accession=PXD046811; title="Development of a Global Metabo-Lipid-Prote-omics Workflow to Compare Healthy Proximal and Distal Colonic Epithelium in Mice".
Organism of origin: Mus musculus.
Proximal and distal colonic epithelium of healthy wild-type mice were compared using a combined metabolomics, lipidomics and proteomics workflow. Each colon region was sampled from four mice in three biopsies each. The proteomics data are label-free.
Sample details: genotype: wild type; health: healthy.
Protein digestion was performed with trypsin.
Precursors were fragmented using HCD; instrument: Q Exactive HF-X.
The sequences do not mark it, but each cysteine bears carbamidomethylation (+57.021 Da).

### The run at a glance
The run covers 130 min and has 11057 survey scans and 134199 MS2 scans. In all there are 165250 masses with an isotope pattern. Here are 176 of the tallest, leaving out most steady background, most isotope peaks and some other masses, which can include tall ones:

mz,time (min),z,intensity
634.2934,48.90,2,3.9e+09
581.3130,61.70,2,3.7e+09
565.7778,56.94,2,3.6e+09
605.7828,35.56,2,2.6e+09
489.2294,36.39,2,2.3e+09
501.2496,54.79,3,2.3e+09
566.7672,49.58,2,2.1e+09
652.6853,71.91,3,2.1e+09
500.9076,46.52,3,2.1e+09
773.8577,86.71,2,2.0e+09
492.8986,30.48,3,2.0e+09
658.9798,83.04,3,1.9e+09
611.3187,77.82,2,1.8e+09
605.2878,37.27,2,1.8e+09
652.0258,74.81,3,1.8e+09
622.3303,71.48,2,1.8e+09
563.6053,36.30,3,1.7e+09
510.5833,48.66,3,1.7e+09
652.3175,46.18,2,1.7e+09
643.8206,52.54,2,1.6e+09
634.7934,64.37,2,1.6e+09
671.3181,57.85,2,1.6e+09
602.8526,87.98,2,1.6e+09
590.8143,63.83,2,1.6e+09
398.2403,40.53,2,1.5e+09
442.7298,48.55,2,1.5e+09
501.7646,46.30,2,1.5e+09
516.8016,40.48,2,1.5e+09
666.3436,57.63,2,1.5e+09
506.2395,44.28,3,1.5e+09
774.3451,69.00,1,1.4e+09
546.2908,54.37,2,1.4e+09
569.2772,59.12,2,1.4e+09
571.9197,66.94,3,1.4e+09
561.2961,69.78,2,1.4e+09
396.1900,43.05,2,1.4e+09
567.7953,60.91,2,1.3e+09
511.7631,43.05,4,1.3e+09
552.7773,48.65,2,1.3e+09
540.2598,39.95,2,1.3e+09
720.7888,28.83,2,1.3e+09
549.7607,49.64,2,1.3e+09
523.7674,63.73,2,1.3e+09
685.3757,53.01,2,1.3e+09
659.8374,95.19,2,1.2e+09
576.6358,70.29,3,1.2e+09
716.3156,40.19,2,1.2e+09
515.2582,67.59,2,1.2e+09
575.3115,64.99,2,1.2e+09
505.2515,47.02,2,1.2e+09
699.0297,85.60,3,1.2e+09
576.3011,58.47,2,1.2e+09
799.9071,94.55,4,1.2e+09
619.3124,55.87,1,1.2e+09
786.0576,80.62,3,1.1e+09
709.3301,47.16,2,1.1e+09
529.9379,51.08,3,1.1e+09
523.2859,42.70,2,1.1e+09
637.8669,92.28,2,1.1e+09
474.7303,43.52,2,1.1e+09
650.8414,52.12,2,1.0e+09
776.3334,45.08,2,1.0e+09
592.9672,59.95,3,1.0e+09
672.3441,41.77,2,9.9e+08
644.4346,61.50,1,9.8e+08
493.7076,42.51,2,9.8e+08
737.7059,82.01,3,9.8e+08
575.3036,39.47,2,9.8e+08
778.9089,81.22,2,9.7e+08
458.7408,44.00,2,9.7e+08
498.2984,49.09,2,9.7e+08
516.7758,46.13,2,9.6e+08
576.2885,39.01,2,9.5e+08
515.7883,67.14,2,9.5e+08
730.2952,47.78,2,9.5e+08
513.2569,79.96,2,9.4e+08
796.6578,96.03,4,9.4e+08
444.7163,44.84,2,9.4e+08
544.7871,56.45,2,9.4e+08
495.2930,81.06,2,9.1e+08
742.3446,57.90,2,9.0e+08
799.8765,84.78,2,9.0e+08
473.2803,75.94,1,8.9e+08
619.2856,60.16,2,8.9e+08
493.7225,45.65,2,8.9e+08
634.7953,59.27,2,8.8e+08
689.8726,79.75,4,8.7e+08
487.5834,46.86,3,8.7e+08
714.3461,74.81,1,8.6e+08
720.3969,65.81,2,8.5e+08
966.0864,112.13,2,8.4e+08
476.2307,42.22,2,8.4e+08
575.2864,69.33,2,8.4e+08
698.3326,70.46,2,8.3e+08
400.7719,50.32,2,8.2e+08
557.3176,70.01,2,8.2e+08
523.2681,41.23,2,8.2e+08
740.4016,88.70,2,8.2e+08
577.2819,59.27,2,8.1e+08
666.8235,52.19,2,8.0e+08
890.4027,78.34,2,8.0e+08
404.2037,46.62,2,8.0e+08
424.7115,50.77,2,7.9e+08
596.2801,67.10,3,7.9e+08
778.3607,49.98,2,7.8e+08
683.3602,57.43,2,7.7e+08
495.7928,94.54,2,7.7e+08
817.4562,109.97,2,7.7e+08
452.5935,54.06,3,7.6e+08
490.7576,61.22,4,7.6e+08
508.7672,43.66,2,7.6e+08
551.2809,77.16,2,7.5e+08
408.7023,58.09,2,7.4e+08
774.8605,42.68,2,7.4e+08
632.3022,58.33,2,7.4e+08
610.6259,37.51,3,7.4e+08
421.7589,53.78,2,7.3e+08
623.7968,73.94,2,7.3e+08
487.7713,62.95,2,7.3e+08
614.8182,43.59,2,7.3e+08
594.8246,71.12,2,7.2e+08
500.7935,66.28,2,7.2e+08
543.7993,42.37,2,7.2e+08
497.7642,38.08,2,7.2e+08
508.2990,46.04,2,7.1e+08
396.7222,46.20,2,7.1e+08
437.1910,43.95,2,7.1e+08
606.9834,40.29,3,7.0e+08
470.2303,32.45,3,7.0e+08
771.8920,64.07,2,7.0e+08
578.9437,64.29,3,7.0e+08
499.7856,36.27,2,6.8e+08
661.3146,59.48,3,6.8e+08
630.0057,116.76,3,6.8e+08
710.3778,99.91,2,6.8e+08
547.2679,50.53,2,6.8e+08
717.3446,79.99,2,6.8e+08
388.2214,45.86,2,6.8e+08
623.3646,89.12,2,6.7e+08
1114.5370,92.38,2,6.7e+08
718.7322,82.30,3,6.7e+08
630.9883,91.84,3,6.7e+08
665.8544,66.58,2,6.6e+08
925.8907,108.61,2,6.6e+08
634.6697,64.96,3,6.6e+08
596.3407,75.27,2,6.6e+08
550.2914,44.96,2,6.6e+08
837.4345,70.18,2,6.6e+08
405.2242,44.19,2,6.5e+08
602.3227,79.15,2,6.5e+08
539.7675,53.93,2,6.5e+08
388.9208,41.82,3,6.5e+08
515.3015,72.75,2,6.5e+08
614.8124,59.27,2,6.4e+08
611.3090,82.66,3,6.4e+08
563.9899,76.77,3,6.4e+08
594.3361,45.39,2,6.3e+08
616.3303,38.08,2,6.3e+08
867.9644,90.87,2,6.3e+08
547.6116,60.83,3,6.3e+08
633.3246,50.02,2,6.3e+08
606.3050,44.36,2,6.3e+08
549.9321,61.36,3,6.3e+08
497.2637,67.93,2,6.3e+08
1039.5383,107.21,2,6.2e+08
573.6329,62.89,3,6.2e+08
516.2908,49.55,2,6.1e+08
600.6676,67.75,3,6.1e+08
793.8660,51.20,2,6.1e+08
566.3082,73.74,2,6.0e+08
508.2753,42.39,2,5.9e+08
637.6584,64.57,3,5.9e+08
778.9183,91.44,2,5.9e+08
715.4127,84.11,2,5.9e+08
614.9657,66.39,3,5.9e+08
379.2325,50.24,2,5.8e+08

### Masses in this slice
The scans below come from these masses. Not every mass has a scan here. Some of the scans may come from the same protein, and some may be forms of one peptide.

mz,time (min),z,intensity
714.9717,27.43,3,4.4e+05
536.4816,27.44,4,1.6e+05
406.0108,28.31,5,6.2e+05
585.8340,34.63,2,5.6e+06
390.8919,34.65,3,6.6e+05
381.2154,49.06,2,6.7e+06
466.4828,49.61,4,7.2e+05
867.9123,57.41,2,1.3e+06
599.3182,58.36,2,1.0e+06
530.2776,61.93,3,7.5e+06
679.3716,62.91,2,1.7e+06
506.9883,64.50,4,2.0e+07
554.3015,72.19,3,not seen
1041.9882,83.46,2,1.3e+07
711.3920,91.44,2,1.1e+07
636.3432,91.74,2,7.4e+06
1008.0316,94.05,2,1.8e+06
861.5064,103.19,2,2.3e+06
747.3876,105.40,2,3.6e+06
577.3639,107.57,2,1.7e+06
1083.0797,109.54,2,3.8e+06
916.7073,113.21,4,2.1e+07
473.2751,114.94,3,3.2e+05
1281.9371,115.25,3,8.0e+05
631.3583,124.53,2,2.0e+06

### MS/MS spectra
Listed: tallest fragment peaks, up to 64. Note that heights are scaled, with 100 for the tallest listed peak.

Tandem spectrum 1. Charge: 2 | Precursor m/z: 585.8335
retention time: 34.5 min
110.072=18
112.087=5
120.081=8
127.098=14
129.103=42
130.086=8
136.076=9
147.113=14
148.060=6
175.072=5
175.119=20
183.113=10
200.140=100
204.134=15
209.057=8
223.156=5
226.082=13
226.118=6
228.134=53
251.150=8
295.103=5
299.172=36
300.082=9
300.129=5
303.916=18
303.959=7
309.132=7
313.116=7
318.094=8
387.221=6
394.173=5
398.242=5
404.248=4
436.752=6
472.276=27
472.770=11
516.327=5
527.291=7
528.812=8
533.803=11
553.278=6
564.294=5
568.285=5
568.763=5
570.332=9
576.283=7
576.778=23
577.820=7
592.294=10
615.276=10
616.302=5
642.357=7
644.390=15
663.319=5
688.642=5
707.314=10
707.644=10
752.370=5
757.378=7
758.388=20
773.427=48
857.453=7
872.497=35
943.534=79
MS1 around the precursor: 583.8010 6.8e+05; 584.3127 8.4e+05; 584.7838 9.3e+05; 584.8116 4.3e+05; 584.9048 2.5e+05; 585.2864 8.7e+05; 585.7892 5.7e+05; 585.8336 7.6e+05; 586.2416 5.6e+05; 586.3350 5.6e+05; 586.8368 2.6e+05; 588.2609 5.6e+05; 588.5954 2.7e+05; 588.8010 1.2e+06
Best match: NIAVEQVNKR
Estimated probability: 0.99
Source protein: Potassium-transporting ATPase alpha chain 2 (Atp12a, Q9Z1W8)
What each peak is: 112.09 = immonium R-NH3, 175.12 = y1, 200.14 = a2, 228.13 = b2, 299.17 = b3, 387.22 = y6++, 398.24 = b4, 436.75 = y7++, 472.28 = y8++, 516.33 = y4, 527.29 = b5, 528.81 = y9++, 644.39 = y5, 773.43 = y6, 872.50 = y7, 943.53 = y8

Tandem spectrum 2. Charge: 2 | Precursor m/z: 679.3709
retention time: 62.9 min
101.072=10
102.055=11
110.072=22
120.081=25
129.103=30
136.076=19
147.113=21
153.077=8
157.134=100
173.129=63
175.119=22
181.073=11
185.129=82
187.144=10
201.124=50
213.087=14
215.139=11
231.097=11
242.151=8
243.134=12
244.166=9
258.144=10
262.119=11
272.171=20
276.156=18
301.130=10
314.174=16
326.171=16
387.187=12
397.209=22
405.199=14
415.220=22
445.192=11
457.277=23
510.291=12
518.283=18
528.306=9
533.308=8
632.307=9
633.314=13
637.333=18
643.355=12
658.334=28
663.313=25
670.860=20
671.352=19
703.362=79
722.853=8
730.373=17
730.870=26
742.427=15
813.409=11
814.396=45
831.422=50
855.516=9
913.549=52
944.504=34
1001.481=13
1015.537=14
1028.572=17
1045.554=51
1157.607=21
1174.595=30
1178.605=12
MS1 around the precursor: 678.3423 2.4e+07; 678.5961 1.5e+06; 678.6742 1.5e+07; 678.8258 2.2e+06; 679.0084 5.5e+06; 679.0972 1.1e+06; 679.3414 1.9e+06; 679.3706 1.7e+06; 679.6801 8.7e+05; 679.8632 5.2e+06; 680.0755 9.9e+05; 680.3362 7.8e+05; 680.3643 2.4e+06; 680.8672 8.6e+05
Best match: SLEDPLGINSGKK
Estimated probability: 0.90
Source protein: Integrin alpha-1 (Itga1, Q3V3R4)
What each peak is: 102.06 = immonium E, 129.10 = y1-H2O, 147.11 = y1, 173.13 = a2, 201.12 = b2, 445.19 = b4, 457.28 = y9++, 533.31 = y5, 670.86 = prec-NH3++, 913.55 = y9, 1028.57 = y10, 1157.61 = y11

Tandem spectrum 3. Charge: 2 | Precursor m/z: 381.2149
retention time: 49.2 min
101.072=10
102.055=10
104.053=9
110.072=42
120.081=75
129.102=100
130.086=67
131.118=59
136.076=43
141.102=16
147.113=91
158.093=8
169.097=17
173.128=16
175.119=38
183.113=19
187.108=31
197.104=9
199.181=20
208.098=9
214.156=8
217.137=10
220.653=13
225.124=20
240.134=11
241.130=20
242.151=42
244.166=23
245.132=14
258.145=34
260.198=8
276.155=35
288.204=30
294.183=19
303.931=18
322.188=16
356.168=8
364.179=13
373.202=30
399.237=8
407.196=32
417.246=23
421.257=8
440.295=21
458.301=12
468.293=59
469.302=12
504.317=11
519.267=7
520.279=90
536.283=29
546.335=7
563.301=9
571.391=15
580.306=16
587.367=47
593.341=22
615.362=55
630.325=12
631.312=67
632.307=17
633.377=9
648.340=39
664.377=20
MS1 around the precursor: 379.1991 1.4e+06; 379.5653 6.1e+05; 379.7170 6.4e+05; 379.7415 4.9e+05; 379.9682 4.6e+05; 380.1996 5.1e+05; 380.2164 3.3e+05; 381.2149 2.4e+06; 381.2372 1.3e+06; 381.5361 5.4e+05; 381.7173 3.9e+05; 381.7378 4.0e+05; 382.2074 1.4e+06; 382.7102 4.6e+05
Best match: AGLLMEK
Estimated probability: 0.90
Source protein: Mucin-2 (Muc5b, E9Q5I3)
What each peak is: 101.07 = a2, 102.06 = immonium E, 104.05 = immonium M, 129.10 = y1-H2O, 130.09 = y1-NH3, 147.11 = y1, 214.16 = a3, 242.15 = b3, 258.15 = y2-H2O, 276.16 = y2, 407.20 = y3, 520.28 = y4, 615.36 = y5-H2O

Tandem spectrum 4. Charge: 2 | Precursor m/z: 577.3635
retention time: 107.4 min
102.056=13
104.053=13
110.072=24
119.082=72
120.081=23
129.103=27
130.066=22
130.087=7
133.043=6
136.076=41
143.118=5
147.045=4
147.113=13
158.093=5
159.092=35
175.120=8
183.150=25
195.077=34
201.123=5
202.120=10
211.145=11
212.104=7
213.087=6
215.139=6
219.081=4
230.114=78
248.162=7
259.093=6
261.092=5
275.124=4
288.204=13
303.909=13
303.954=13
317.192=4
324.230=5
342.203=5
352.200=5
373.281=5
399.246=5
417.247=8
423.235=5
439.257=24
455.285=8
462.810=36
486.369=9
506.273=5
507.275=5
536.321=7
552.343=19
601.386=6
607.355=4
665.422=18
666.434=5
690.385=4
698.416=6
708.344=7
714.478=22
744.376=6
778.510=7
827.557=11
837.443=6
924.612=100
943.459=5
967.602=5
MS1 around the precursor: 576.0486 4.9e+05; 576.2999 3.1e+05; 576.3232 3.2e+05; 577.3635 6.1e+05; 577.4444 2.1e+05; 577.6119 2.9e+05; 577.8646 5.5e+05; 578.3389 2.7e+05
Best match: TQPILDILLK
Estimated probability: 0.95
Source protein: Calcium-binding protein 39 (Cab39, Q06138)
What each peak is: 129.10 = y1-H2O, 130.09 = y1-NH3, 147.11 = y1, 202.12 = a2, 212.10 = b2-H2O, 213.09 = b2-NH3, 230.11 = b2, 324.23 = internal PIL, 342.20 = internal ILD, 373.28 = y3, 439.26 = internal PILD, 455.29 = internal ILDI, 462.81 = y8++, 486.37 = y4, 552.34 = internal PILDI, 601.39 = y5, 665.42 = internal PILDIL, 714.48 = y6, 827.56 = y7, 924.61 = y8

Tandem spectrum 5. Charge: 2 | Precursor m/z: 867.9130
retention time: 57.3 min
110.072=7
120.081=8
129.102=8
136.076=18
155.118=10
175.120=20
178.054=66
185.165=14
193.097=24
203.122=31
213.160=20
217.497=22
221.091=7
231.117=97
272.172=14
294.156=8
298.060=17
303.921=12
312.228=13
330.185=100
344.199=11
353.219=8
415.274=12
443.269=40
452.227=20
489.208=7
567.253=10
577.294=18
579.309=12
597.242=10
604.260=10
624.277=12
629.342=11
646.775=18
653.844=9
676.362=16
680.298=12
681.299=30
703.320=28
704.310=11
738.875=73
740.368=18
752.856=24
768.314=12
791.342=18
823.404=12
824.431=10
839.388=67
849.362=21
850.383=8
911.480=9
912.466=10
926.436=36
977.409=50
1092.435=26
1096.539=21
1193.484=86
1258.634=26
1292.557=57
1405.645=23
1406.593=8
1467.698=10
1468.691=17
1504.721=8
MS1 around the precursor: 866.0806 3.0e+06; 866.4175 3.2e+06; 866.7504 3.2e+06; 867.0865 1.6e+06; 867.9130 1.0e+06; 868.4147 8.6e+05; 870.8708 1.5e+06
Best match: VMVIVTDGESHDNYR
Estimated probability: 0.99
Source protein: Integrin alpha-1 (Itga1, Q3V3R4)
What each peak is: 110.07 = immonium H, 136.08 = immonium Y, 175.12 = y1, 185.17 = internal VI-CO, 203.12 = a2, 213.16 = internal VI, 231.12 = b2, 312.23 = internal VIV, 330.19 = b3, 344.20 = internal MVI, 415.27 = a4, 443.27 = b4, 452.23 = y3, 489.21 = y8++, 567.25 = y4, 597.24 = y10++, 646.78 = y11++, 703.32 = y12++, 704.31 = y5, 752.86 = y13++, 791.34 = y6, 977.41 = y8, 1092.44 = y9, 1193.48 = y10, 1292.56 = y11, 1405.65 = y12

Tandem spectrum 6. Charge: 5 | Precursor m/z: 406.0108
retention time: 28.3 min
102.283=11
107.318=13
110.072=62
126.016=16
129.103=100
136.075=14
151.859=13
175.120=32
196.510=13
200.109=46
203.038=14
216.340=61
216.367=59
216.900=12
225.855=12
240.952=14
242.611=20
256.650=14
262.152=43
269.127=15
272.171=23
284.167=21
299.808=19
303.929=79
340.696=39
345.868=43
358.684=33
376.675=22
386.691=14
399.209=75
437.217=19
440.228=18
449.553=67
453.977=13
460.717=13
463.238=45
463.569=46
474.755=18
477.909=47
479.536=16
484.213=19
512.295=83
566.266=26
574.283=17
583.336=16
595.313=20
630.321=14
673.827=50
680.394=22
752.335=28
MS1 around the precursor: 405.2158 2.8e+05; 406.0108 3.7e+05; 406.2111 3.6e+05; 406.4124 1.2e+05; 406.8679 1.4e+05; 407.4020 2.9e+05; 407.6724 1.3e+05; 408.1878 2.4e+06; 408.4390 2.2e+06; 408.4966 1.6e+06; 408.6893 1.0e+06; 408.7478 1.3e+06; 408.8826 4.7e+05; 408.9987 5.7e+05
Best match: SKELHPDRDPGNPALHSR
Estimated probability: 0.90
Source protein: DnaJ homolog subfamily C member 4 (Dnajc4, Q9D844)
What each peak is: 110.07 = immonium H, 175.12 = y1, 200.11 = y3++, 256.65 = y4++, 262.15 = y2, 269.13 = internal PGN, 340.70 = y6++, 399.21 = y3, 437.22 = internal PGNPA, 449.55 = b12+++, 474.76 = y9++, 477.91 = y13+++, 484.21 = internal PDRD, 512.30 = y4, 583.34 = y5, 673.83 = b12++

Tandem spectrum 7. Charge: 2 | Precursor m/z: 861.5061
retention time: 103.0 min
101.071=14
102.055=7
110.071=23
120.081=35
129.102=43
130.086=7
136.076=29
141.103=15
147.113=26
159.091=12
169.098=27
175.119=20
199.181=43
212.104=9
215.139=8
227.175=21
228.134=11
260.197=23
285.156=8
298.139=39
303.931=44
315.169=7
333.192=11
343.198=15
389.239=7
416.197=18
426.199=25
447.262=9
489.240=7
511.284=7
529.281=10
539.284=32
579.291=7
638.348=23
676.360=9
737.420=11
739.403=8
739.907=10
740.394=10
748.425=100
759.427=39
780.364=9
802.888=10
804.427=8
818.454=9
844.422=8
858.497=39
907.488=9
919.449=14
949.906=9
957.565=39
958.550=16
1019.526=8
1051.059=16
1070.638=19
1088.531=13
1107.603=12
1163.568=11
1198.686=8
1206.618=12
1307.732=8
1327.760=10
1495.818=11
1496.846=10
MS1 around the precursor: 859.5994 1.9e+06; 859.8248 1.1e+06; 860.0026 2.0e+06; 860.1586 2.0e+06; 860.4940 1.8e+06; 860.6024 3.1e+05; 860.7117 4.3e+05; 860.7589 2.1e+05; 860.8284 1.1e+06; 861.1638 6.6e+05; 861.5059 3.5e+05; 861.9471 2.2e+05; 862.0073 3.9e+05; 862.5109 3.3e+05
Best match: IIPAEQLVVGDVVEIK
Estimated probability: 0.99
Source protein: Potassium-transporting ATPase alpha chain 2 (Atp12a, Q9Z1W8)
What each peak is: 101.07 = immonium Q, 102.06 = immonium E, 129.10 = y1-H2O, 130.09 = y1-NH3, 147.11 = y1, 199.18 = a2, 227.18 = b2, 260.20 = y2, 298.14 = internal PAE, 389.24 = y3, 426.20 = internal PAEQ, 539.28 = internal PAEQL, 638.35 = internal PAEQLV, 739.40 = y14-H2O++, 739.91 = y14-NH3++, 748.43 = y14++, 759.43 = y7, 858.50 = y8, 957.57 = y9, 1070.64 = y10, 1198.69 = y11, 1327.76 = y12, 1495.82 = y14

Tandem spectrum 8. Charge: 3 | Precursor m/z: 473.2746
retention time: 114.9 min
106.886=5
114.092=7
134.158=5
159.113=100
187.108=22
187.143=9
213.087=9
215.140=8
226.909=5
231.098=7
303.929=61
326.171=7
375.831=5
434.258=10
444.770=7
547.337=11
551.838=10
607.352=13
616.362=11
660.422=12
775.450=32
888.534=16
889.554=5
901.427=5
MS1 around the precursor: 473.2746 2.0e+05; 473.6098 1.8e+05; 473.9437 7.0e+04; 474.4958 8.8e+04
Best match: SVETLLDLIMKR
Estimated probability: 0.99
Source protein: Ras-related protein Rab-27B (Rab27b, Q99P58)
What each peak is: 159.11 = a2, 187.11 = b2, 187.14 = internal TL-CO, 213.09 = internal ET-H2O, 215.14 = internal TL, 231.10 = internal ET, 434.26 = y3, 444.77 = y7++, 547.34 = y4, 551.84 = y9++, 607.35 = y10-H2O++, 616.36 = y10++, 660.42 = y5, 775.45 = y6, 888.53 = y7

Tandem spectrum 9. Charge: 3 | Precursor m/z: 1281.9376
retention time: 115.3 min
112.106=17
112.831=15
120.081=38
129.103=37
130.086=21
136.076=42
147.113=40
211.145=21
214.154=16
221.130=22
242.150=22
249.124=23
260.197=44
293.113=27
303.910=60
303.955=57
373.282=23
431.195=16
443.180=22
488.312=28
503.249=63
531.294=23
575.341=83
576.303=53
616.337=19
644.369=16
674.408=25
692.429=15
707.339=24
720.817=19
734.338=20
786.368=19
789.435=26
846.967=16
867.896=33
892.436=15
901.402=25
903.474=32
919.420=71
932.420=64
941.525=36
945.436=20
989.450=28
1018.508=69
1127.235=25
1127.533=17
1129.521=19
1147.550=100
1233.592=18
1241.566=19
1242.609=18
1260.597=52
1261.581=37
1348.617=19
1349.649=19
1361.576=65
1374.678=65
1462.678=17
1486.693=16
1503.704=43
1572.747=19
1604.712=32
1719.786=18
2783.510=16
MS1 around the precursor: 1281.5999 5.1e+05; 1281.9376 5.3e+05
Best match: FTYSEKYPDETPLYEIFSQ[+0.9840]ENLEDNDVSDILK isolated at M+1
Estimated probability: 0.45
Competing matches: FTYSEKYPDETPLYEIFSQENLEDNDVSDILK isolated at M+2 (prob. 0.40)
Source protein: RWD domain-containing protein 1 (Rwdd1, Q9CQK7)
What each peak is for the leading candidate: 120.08 = immonium F, 129.10 = y1-H2O, 130.09 = y1-NH3, 136.08 = immonium Y, 147.11 = y1, 211.15 = internal PL, 221.13 = a2, 249.12 = b2, 260.20 = y2, 293.11 = internal YE, 373.28 = y3, 443.18 = internal PDET, 488.31 = y4, 503.25 = internal PLYE, 575.34 = y5, 616.34 = internal PLYEI, 674.41 = y6, 720.82 = b12-H2O++, 786.37 = b13++, 789.44 = y7, 867.90 = b14++, 901.40 = b7-H2O, 903.47 = y8, 919.42 = b7, 932.42 = b15++, 1018.51 = y9, 1127.53 = y19-H2O++, 1147.55 = y10, 1242.61 = y11-H2O, 1348.62 = b22++, 1361.58 = b11, 1374.68 = y12, 1462.68 = y25++, 1486.69 = y13-NH3, 1503.70 = y13, 1719.79 = y15

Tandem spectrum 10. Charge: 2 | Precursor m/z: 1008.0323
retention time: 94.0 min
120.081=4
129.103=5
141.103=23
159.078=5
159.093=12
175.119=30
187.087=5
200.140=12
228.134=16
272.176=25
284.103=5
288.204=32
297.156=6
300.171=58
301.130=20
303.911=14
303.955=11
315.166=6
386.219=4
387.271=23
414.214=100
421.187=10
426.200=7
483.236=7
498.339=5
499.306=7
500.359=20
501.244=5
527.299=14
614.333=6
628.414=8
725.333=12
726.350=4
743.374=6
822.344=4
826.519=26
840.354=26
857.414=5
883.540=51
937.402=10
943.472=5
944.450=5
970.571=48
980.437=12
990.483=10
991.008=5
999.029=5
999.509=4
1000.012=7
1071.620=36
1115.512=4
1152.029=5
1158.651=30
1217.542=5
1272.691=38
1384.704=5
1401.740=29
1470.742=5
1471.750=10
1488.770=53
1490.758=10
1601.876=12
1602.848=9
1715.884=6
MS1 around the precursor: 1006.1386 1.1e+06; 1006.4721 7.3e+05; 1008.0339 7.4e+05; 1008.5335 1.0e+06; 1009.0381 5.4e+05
Best match: IWNLSENSTSGPTQLVLR
Estimated probability: 0.99
Source protein: F-box-like/WD repeat-containing protein TBL1XR1 (Tbl1xr1, Q8BHJ5)
What each peak is: 159.09 = immonium W, 175.12 = y1, 200.14 = internal NL-CO, 228.13 = internal NL, 272.18 = a2, 288.20 = y2, 297.16 = internal NLS-H2O, 300.17 = b2, 301.13 = internal WN, 315.17 = internal NLS, 386.22 = a3, 387.27 = y3, 414.21 = b3, 499.31 = a4, 500.36 = y4, 501.24 = internal WNLS, 527.30 = b4, 614.33 = b5, 628.41 = y5, 726.35 = b6-NH3, 743.37 = b6, 826.52 = y7, 857.41 = b7, 883.54 = y8, 944.45 = b8, 970.57 = y9, 999.03 = prec-H2O++, 999.51 = prec-NH3++, 1000.01 = prec-NH3++ isotope, 1071.62 = y10, 1115.51 = b10-NH3, 1158.65 = y11, 1272.69 = y12, 1384.70 = y13-NH3, 1401.74 = y13, 1471.75 = y14-NH3, 1488.77 = y14, 1715.88 = y16

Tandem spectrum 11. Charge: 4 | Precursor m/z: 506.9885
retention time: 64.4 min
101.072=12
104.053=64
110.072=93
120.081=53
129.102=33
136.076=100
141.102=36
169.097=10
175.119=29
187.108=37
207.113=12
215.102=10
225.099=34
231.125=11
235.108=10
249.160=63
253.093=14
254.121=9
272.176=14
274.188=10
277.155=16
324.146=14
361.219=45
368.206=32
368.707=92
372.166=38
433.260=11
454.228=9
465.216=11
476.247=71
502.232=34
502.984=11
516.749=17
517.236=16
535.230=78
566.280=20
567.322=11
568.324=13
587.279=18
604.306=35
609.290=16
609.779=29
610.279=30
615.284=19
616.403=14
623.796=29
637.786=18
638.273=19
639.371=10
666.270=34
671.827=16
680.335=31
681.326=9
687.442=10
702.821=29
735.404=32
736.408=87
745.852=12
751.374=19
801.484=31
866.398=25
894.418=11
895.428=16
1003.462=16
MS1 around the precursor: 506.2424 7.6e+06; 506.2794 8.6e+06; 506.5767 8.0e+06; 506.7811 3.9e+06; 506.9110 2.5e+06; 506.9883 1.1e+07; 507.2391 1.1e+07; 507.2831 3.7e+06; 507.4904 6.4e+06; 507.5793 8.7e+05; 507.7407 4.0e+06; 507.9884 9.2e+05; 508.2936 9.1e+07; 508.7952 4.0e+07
Best match: HSFYMLDKHDFQDSVR
Estimated probability: 0.99
Source protein: Integrin alpha-1 (Itga1, Q3V3R4)
What each peak is: 101.07 = immonium Q, 104.05 = immonium M, 110.07 = immonium H, 120.08 = immonium F, 136.08 = immonium Y, 169.10 = internal SV-H2O, 175.12 = y1, 187.11 = internal SV, 207.11 = internal SF-CO, 225.10 = b2, 235.11 = internal SF, 253.09 = internal HD, 274.19 = y2, 361.22 = y3, 372.17 = b3, 476.25 = y4, 502.23 = y8++, 517.24 = b12+++, 535.23 = b4, 566.28 = y9++, 587.28 = y5-NH3, 604.31 = y5, 615.28 = y10-NH3++, 623.80 = y10++, 637.79 = b10++, 638.27 = a5, 666.27 = b5, 671.83 = y11-NH3++, 680.34 = y11++, 745.85 = y12++, 751.37 = y6, 866.40 = y7, 1003.46 = y8

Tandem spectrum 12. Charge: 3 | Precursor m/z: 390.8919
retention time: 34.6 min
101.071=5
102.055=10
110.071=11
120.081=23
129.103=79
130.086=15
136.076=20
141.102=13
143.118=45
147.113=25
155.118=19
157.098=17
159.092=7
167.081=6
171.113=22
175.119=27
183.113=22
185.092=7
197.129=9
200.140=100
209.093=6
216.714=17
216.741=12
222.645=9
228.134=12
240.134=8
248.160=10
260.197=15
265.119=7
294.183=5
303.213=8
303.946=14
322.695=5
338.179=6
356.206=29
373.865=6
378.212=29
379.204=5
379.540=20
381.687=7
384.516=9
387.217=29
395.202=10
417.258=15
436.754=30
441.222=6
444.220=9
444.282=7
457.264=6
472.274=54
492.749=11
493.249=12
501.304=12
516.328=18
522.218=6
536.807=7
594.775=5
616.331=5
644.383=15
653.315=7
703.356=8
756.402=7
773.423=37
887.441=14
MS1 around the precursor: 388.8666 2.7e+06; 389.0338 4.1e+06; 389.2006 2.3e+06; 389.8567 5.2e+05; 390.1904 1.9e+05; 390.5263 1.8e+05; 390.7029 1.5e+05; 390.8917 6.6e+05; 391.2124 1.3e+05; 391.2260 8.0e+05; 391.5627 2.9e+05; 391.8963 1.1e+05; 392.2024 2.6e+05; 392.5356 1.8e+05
The same neutral mass as scan 1, in a different charge state and at about the same time. Shared peaks include scan 1's b2, y1, y4, y5, y6, y6++, y7++ and y8++.
Best match: NIAVEQVNKR
Estimated probability: 0.99
Source protein: Potassium-transporting ATPase alpha chain 2 (Atp12a, Q9Z1W8)
What each peak is: 101.07 = immonium Q, 102.06 = immonium E, 175.12 = y1, 200.14 = a2, 228.13 = b2, 303.21 = y2, 322.70 = y5++, 378.21 = y6-H2O++, 387.22 = y6++, 417.26 = y3, 436.75 = y7++, 472.27 = y8++, 516.33 = y4, 644.38 = y5, 756.40 = y6-NH3, 773.42 = y6

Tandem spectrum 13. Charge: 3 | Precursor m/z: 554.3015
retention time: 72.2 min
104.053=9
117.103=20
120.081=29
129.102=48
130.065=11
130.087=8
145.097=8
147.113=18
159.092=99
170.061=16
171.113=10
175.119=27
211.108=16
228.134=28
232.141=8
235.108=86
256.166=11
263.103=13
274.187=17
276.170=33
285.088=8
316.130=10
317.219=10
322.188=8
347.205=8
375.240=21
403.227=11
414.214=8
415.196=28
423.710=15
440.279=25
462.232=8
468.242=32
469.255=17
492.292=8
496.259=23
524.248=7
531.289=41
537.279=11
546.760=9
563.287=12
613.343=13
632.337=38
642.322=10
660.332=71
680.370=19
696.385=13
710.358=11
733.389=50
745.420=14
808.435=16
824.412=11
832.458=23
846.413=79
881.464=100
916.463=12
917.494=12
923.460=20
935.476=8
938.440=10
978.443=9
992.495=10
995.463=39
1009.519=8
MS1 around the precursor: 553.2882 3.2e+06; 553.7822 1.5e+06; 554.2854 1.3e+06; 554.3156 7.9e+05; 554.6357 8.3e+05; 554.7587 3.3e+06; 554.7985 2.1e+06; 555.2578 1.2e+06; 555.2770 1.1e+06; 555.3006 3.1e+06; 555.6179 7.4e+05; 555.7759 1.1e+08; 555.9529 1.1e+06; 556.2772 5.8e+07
Best match: RGGLQTMTALGIDTAR
Estimated probability: 0.90
Source protein: Integrin alpha-1 (Itga1, Q3V3R4)
What each peak is: 104.05 = immonium M, 175.12 = y1, 347.21 = y3, 414.21 = b8-H2O++, 462.23 = y4, 613.34 = b6, 632.34 = y6, 745.42 = y7, 916.46 = b9
Likely interfering peptide: IGNNFMDGLK/2 at m/z 554.78, with 147.11 = y1, 171.11 = b2, 317.22 = y3, 563.29 = y5, 710.36 = y6, 938.44 = y8, 995.46 = y9

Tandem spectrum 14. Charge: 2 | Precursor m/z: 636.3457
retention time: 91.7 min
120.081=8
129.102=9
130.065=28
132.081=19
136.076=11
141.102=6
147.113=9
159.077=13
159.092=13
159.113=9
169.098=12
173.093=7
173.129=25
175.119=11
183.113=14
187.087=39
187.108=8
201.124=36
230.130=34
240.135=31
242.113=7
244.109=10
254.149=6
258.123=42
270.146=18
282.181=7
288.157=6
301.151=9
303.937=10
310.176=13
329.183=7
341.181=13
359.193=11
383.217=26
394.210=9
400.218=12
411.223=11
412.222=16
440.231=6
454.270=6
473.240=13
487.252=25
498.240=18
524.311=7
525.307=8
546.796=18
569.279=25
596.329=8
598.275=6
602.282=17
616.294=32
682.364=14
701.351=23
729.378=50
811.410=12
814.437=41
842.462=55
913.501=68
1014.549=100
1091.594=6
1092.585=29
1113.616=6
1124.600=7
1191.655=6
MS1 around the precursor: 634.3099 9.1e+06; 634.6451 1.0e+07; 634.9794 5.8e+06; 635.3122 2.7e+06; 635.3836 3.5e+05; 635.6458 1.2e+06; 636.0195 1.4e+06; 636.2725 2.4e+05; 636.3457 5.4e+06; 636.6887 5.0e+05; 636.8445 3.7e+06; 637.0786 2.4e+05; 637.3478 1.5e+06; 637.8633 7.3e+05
Best match: unidentified
Some peaks fit a peptide that may have been co-isolated: AWTVLVEYYK/2 at m/z 636.34, with 147.11 = y1, 258.12 = b2, 310.18 = y2, 473.24 = y3, 602.28 = y4, 701.35 = y5, 814.44 = y6, 913.50 = y7, 1014.55 = y8

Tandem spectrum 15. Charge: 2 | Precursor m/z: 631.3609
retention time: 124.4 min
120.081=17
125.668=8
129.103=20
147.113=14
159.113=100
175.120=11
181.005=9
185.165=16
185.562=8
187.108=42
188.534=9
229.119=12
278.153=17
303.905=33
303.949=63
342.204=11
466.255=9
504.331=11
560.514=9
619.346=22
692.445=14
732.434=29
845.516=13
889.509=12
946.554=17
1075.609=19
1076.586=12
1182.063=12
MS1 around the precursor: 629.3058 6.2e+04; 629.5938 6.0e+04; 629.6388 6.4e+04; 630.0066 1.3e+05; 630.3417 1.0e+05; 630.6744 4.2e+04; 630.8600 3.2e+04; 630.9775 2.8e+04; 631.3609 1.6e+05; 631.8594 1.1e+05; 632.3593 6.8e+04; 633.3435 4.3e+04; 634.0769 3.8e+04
Relative to scan 8, this peptide measures about 156.09 Da lighter. Shared peaks include that scan's b2. Shifted by that mass: scan 8's y6 to 619.35 (y5 here), y7 to 732.43 (y6 here).
Best match: SVETLLDLIMK
Estimated probability: 0.99
Source protein: Ras-related protein Rab-27B (Rab27b, Q99P58)
What each peak is: 129.10 = y1-H2O, 147.11 = y1, 159.11 = a2, 187.11 = b2, 229.12 = internal VE, 278.15 = y2, 342.20 = internal LLD, 619.35 = y5, 732.43 = y6, 845.52 = y7, 946.55 = y8, 1075.61 = y9

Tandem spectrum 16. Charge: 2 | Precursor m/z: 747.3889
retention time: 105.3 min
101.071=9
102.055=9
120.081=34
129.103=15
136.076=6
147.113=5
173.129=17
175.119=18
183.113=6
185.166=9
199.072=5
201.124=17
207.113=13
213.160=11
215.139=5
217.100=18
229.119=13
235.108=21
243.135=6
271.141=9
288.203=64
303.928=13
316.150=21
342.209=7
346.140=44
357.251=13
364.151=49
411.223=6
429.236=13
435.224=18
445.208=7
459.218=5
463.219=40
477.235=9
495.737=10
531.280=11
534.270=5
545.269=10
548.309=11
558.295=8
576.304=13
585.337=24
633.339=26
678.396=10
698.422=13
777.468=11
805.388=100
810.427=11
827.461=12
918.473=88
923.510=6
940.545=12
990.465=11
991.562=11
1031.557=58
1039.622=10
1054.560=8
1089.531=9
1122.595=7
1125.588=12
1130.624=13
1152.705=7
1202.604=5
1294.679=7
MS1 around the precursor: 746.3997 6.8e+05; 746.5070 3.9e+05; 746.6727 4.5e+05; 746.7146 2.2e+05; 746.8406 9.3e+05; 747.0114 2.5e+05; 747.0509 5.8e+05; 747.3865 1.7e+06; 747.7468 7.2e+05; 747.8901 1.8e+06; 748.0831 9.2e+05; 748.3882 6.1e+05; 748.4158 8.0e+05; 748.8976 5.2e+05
Best match: FSEVILGDVMDIR
Estimated probability: 0.99
Source protein: Potassium-transporting ATPase alpha chain 2 (Atp12a, Q9Z1W8)
What each peak is: 102.06 = immonium E, 120.08 = immonium F, 175.12 = y1, 185.17 = internal VI-CO, 201.12 = internal EV-CO, 207.11 = a2, 213.16 = internal VI, 217.10 = b2-H2O, 229.12 = internal EV, 235.11 = b2, 288.20 = y2, 316.15 = internal SEV, 346.14 = b3-H2O, 364.15 = b3, 429.24 = internal SEVI, 435.22 = a4, 445.21 = b4-H2O, 463.22 = b4, 534.27 = y4, 548.31 = a5, 558.30 = b5-H2O, 576.30 = b5, 633.34 = y5, 805.39 = y7, 918.47 = y8, 1031.56 = y9, 1130.62 = y10
Likely interfering peptide: KSDFNGLNNVLVIELGGNPLK/3 at m/z 747.75, with 147.11 = y1, 357.25 = y3, 585.34 = y6, 698.42 = y7, 827.46 = y8, 940.55 = y9, 990.47 = b9, 1039.62 = y10, 1089.53 = b10, 1152.71 = y11

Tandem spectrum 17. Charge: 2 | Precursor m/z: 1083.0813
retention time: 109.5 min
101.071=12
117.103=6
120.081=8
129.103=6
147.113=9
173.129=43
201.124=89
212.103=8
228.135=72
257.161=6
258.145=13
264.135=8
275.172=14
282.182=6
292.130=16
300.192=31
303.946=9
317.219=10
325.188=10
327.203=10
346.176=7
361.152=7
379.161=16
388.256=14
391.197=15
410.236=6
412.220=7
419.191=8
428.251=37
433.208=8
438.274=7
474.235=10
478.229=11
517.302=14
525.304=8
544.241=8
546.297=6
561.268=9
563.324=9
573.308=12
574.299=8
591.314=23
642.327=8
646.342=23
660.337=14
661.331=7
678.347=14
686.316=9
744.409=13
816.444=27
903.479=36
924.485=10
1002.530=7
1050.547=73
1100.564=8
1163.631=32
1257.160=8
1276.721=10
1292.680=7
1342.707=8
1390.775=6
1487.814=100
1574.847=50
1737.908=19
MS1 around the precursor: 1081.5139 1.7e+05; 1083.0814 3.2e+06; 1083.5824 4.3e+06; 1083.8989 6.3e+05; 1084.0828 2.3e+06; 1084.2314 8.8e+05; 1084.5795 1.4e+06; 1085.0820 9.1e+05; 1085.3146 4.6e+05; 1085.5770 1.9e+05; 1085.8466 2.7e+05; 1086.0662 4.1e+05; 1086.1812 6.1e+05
Best match: TVVQYSPNLIFSGIEEIQK
Estimated probability: 0.99
Source protein: Integrin alpha-1 (Itga1, Q3V3R4)
What each peak is: 101.07 = immonium Q, 120.08 = immonium F, 129.10 = y1-H2O, 147.11 = y1, 173.13 = a2, 201.12 = b2, 212.10 = internal PN, 228.14 = internal VQ, 257.16 = y2-H2O, 258.15 = y2-NH3, 264.14 = internal QY-CO, 275.17 = y2, 282.18 = b3-H2O, 292.13 = internal QY, 300.19 = b3, 325.19 = internal PNL, 327.20 = internal VVQ, 361.15 = internal QYS-H2O, 379.16 = internal QYS, 388.26 = y3, 391.20 = internal VQY, 410.24 = b4-H2O, 412.22 = internal SPNL, 428.25 = b4, 438.27 = internal PNLI, 478.23 = internal VQYS, 517.30 = y4, 573.31 = b5-H2O, 591.31 = b5, 646.34 = y5, 660.34 = b6-H2O, 678.35 = b6, 744.41 = y13++, 816.44 = y7, 903.48 = y8, 924.49 = y16-H2O++, 1002.53 = b9, 1050.55 = y9, 1163.63 = y10, 1276.72 = y11, 1487.81 = y13, 1574.85 = y14, 1737.91 = y15

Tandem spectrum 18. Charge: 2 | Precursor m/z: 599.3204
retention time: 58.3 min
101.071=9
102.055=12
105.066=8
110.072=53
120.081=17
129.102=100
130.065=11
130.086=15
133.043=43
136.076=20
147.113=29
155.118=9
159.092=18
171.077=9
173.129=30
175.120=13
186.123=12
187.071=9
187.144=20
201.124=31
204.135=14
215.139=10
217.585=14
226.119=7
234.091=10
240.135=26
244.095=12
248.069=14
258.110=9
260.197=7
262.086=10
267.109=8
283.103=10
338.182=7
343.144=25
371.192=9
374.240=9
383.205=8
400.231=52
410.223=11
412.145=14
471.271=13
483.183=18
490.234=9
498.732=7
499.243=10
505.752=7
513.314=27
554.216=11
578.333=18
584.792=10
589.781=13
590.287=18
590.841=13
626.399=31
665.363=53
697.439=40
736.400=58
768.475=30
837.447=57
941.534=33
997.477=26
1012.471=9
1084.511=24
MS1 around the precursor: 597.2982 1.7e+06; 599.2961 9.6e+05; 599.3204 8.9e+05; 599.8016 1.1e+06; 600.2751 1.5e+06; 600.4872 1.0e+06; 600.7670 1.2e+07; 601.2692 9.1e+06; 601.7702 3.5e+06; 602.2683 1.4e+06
Best match: EGGGEAALLPGAR
Estimated probability: 0.90
Source protein: Induced myeloid leukemia cell differentiation protein Mcl-1 homolog (Mcl1, P97287)
What each peak is: 102.06 = a1, 175.12 = y1, 187.07 = b2, 226.12 = internal PGA, 244.10 = b3, 258.11 = internal GEA, 283.10 = b4-H2O, 383.21 = y4-NH3, 400.23 = y4, 412.15 = b5-H2O, 483.18 = b6-H2O, 513.31 = y5, 554.22 = b7-H2O, 626.40 = y6, 697.44 = y7, 768.48 = y8
Likely interfering peptide: LSCTASGFNIK/2 at m/z 599.30, with 147.11 = y1, 201.12 = b2, 260.20 = y2, 374.24 = y3, 578.33 = y5, 665.36 = y6, 736.40 = y7, 837.45 = y8, 997.48 = y9, 1084.51 = y10

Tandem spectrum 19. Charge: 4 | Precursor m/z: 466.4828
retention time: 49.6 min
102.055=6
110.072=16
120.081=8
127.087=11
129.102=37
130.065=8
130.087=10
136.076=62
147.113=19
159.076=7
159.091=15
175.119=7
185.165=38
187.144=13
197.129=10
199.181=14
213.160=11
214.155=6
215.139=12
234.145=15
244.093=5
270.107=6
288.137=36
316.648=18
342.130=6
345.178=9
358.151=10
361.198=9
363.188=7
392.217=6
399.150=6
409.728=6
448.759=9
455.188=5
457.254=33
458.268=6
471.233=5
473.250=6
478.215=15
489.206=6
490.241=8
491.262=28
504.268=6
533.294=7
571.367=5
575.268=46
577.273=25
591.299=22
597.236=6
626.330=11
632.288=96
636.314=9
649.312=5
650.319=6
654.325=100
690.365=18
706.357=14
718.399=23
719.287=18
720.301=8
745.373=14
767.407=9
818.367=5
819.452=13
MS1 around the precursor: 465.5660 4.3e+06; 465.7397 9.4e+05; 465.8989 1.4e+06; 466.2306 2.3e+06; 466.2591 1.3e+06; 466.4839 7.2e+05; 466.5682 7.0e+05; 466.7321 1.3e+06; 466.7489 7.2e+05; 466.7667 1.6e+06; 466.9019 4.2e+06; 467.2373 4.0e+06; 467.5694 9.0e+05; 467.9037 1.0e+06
Relative to scan 5, this peptide measures about 128.09 Da heavier. Shared peaks include that scan's y1, y8++ and y10++. Moved by the same mass: scan 5's b4 to 571.37 (b5 here).
Best match: KVMVIVTDGESHDNYR
Estimated probability: 0.90
Source protein: Integrin alpha-1 (Itga1, Q3V3R4)
What each peak is: 102.06 = immonium E, 110.07 = immonium H, 136.08 = immonium Y, 175.12 = y1, 471.23 = b13+++, 489.21 = y8++, 571.37 = b5, 597.24 = y10++, 706.36 = b13++, 818.37 = y14++
Likely interfering peptide: KAFSGYLGPDESK/3 at m/z 466.90, with 147.11 = y1, 234.15 = y2, 363.19 = y3, 478.22 = y4, 491.26 = b5, 575.27 = y5, 632.29 = y6, 654.33 = b6, 745.37 = y7, 767.41 = b7

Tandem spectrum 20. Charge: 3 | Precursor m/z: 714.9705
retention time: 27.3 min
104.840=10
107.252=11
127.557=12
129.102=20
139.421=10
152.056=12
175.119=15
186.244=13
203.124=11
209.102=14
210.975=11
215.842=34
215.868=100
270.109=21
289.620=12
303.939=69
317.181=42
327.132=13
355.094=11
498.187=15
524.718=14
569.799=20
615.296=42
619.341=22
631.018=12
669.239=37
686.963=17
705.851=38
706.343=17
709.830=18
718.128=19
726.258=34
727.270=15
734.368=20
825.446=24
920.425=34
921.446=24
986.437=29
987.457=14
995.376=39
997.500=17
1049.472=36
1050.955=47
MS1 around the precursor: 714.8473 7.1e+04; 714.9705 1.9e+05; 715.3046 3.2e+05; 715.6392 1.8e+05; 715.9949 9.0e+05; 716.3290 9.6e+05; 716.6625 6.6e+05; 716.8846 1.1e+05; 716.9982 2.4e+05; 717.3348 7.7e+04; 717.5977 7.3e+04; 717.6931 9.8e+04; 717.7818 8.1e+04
Best match: HADNCAGPDGVEGEN[+0.9840]GGETKK
Estimated probability: 0.90
Source protein: Transcriptional repressor CTCF (Ctcf, Q61164)
What each peak is: 129.10 = y1-H2O, 209.10 = b2, 270.11 = internal GPD, 498.19 = b10++, 619.34 = y6, 669.24 = b6, 726.26 = b7, 734.37 = y7, 920.43 = y9, 995.38 = b10, 1049.47 = y10

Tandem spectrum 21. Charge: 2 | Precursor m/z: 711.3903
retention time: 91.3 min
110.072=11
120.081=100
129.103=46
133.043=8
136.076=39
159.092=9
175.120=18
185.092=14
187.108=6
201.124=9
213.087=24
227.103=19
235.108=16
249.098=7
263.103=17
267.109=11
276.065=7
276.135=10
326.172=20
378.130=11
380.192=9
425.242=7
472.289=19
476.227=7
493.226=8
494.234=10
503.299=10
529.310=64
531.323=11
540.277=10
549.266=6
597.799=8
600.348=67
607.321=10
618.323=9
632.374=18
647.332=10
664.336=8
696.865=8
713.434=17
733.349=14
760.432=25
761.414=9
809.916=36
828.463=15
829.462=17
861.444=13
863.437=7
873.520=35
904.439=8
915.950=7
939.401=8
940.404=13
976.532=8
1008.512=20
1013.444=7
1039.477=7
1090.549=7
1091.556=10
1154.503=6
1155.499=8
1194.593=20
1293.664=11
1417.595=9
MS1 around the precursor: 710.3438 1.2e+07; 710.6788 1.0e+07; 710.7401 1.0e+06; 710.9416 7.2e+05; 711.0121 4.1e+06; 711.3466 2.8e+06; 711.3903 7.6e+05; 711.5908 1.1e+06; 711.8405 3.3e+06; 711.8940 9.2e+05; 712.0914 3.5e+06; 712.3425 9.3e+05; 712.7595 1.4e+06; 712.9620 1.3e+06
Best match: YGTNIIQGLSSIR
Estimated probability: 0.90
Source protein: Potassium-transporting ATPase alpha chain 2 (Atp12a, Q9Z1W8)
What each peak is: 136.08 = immonium Y, 175.12 = y1, 549.27 = b5, 632.37 = y6, 760.43 = y7, 873.52 = y8
Likely interfering peptide: EHINLGCDVDFDIAGPSIR/3 at m/z 710.01, with 267.11 = b2, 380.19 = b3, 472.29 = y4, 494.23 = b4, 529.31 = y5, 600.35 = y6, 607.32 = b5, 713.43 = y7, 828.46 = y8, 939.40 = b8, 1090.55 = y10

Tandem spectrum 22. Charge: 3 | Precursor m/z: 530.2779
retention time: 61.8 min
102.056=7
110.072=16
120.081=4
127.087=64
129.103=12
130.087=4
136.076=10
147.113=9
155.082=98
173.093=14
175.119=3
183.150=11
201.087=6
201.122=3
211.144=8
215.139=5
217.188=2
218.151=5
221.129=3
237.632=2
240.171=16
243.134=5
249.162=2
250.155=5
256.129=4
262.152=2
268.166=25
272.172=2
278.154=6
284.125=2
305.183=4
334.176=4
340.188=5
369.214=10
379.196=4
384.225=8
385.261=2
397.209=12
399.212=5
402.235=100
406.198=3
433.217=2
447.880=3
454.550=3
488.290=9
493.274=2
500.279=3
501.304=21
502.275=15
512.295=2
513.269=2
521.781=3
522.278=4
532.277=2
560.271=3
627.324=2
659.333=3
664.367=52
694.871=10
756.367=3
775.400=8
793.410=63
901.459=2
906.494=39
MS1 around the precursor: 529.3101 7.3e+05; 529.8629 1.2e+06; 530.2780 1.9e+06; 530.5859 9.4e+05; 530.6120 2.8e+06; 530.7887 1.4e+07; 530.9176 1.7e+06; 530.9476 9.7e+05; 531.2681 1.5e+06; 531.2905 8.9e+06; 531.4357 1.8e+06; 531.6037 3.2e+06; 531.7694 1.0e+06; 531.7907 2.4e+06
Best match: AEFRPGQESVPIMK
Estimated probability: 0.90
Source protein: Potassium-transporting ATPase alpha chain 2 (Atp12a, Q9Z1W8)
What each peak is: 102.06 = immonium E, 120.08 = immonium F, 129.10 = y1-H2O, 130.09 = y1-NH3, 147.11 = y1, 173.09 = a2, 201.09 = b2, 278.15 = y2, 488.29 = y4, 694.87 = y12++
Likely interfering peptide: GPLEYVPSAK/2 at m/z 530.79, with 155.08 = b2, 218.15 = y2, 268.17 = b3, 305.18 = y3, 397.21 = b4, 402.24 = y4, 501.30 = y5, 560.27 = b5, 664.37 = y6, 793.41 = y7, 906.49 = y8

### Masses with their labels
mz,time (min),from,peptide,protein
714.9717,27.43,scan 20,HADNCAGPDGVEGEN[+0.9840]GGETKK,Ctcf
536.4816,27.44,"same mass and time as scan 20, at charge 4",HADNCAGPDGVEGEN[+0.9840]GGETKK,Ctcf
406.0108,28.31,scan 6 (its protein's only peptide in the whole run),SKELHPDRDPGNPALHSR,Dnajc4 (rests on one peptide)
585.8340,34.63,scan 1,NIAVEQVNKR,Atp12a
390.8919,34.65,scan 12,NIAVEQVNKR,Atp12a
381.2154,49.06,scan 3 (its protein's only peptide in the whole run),AGLLMEK,Muc5b (rests on one peptide)
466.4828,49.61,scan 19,KVMVIVTDGESHDNYR,Itga1
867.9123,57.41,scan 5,VMVIVTDGESHDNYR,Itga1
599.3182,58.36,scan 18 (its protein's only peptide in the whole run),EGGGEAALLPGAR,Mcl1 (rests on one peptide)
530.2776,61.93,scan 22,AEFRPGQESVPIMK,Atp12a
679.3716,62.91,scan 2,SLEDPLGINSGKK,Itga1
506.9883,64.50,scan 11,HSFYMLDKHDFQDSVR,Itga1
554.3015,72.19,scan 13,RGGLQTMTALGIDTAR,Itga1
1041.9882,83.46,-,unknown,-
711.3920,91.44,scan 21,YGTNIIQGLSSIR,Atp12a
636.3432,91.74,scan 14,unknown,-
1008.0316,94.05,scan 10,IWNLSENSTSGPTQLVLR,Tbl1xr1
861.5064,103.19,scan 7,IIPAEQLVVGDVVEIK,Atp12a
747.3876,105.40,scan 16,FSEVILGDVMDIR,Atp12a
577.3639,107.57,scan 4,TQPILDILLK,Cab39
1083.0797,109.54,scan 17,TVVQYSPNLIFSGIEEIQK,Itga1
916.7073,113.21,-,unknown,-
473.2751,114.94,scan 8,SVETLLDLIMKR,Rab27b
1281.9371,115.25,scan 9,FTYSEKYPDETPLYEIFSQ[+0.9840]ENLEDNDVSDILK isolated at M+1 (uncertain),Rwdd1
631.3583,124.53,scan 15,SVETLLDLIMK,Rab27b

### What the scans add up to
- Scans 1, 7, 12, 16, 21 and 22: 5 peptides of Potassium-transporting ATPase alpha chain 2 (Atp12a, Q9Z1W8). These scans cover residues 67-79, 190-205, 442-455, 470-482 and 660-669 of its 1035 residues.
- Scans 2, 5, 11, 13, 17 and 19: 6 peptides of Integrin alpha-1 (Itga1, Q3V3R4). These scans cover residues 243-258, 274-289, 758-773, 856-874 and 1033-1045 of its 1179 residues.
- Scans 8 and 15: 2 peptides of Ras-related protein Rab-27B (Rab27b, Q99P58). These scans cover residues 173-184 of its 218 residues.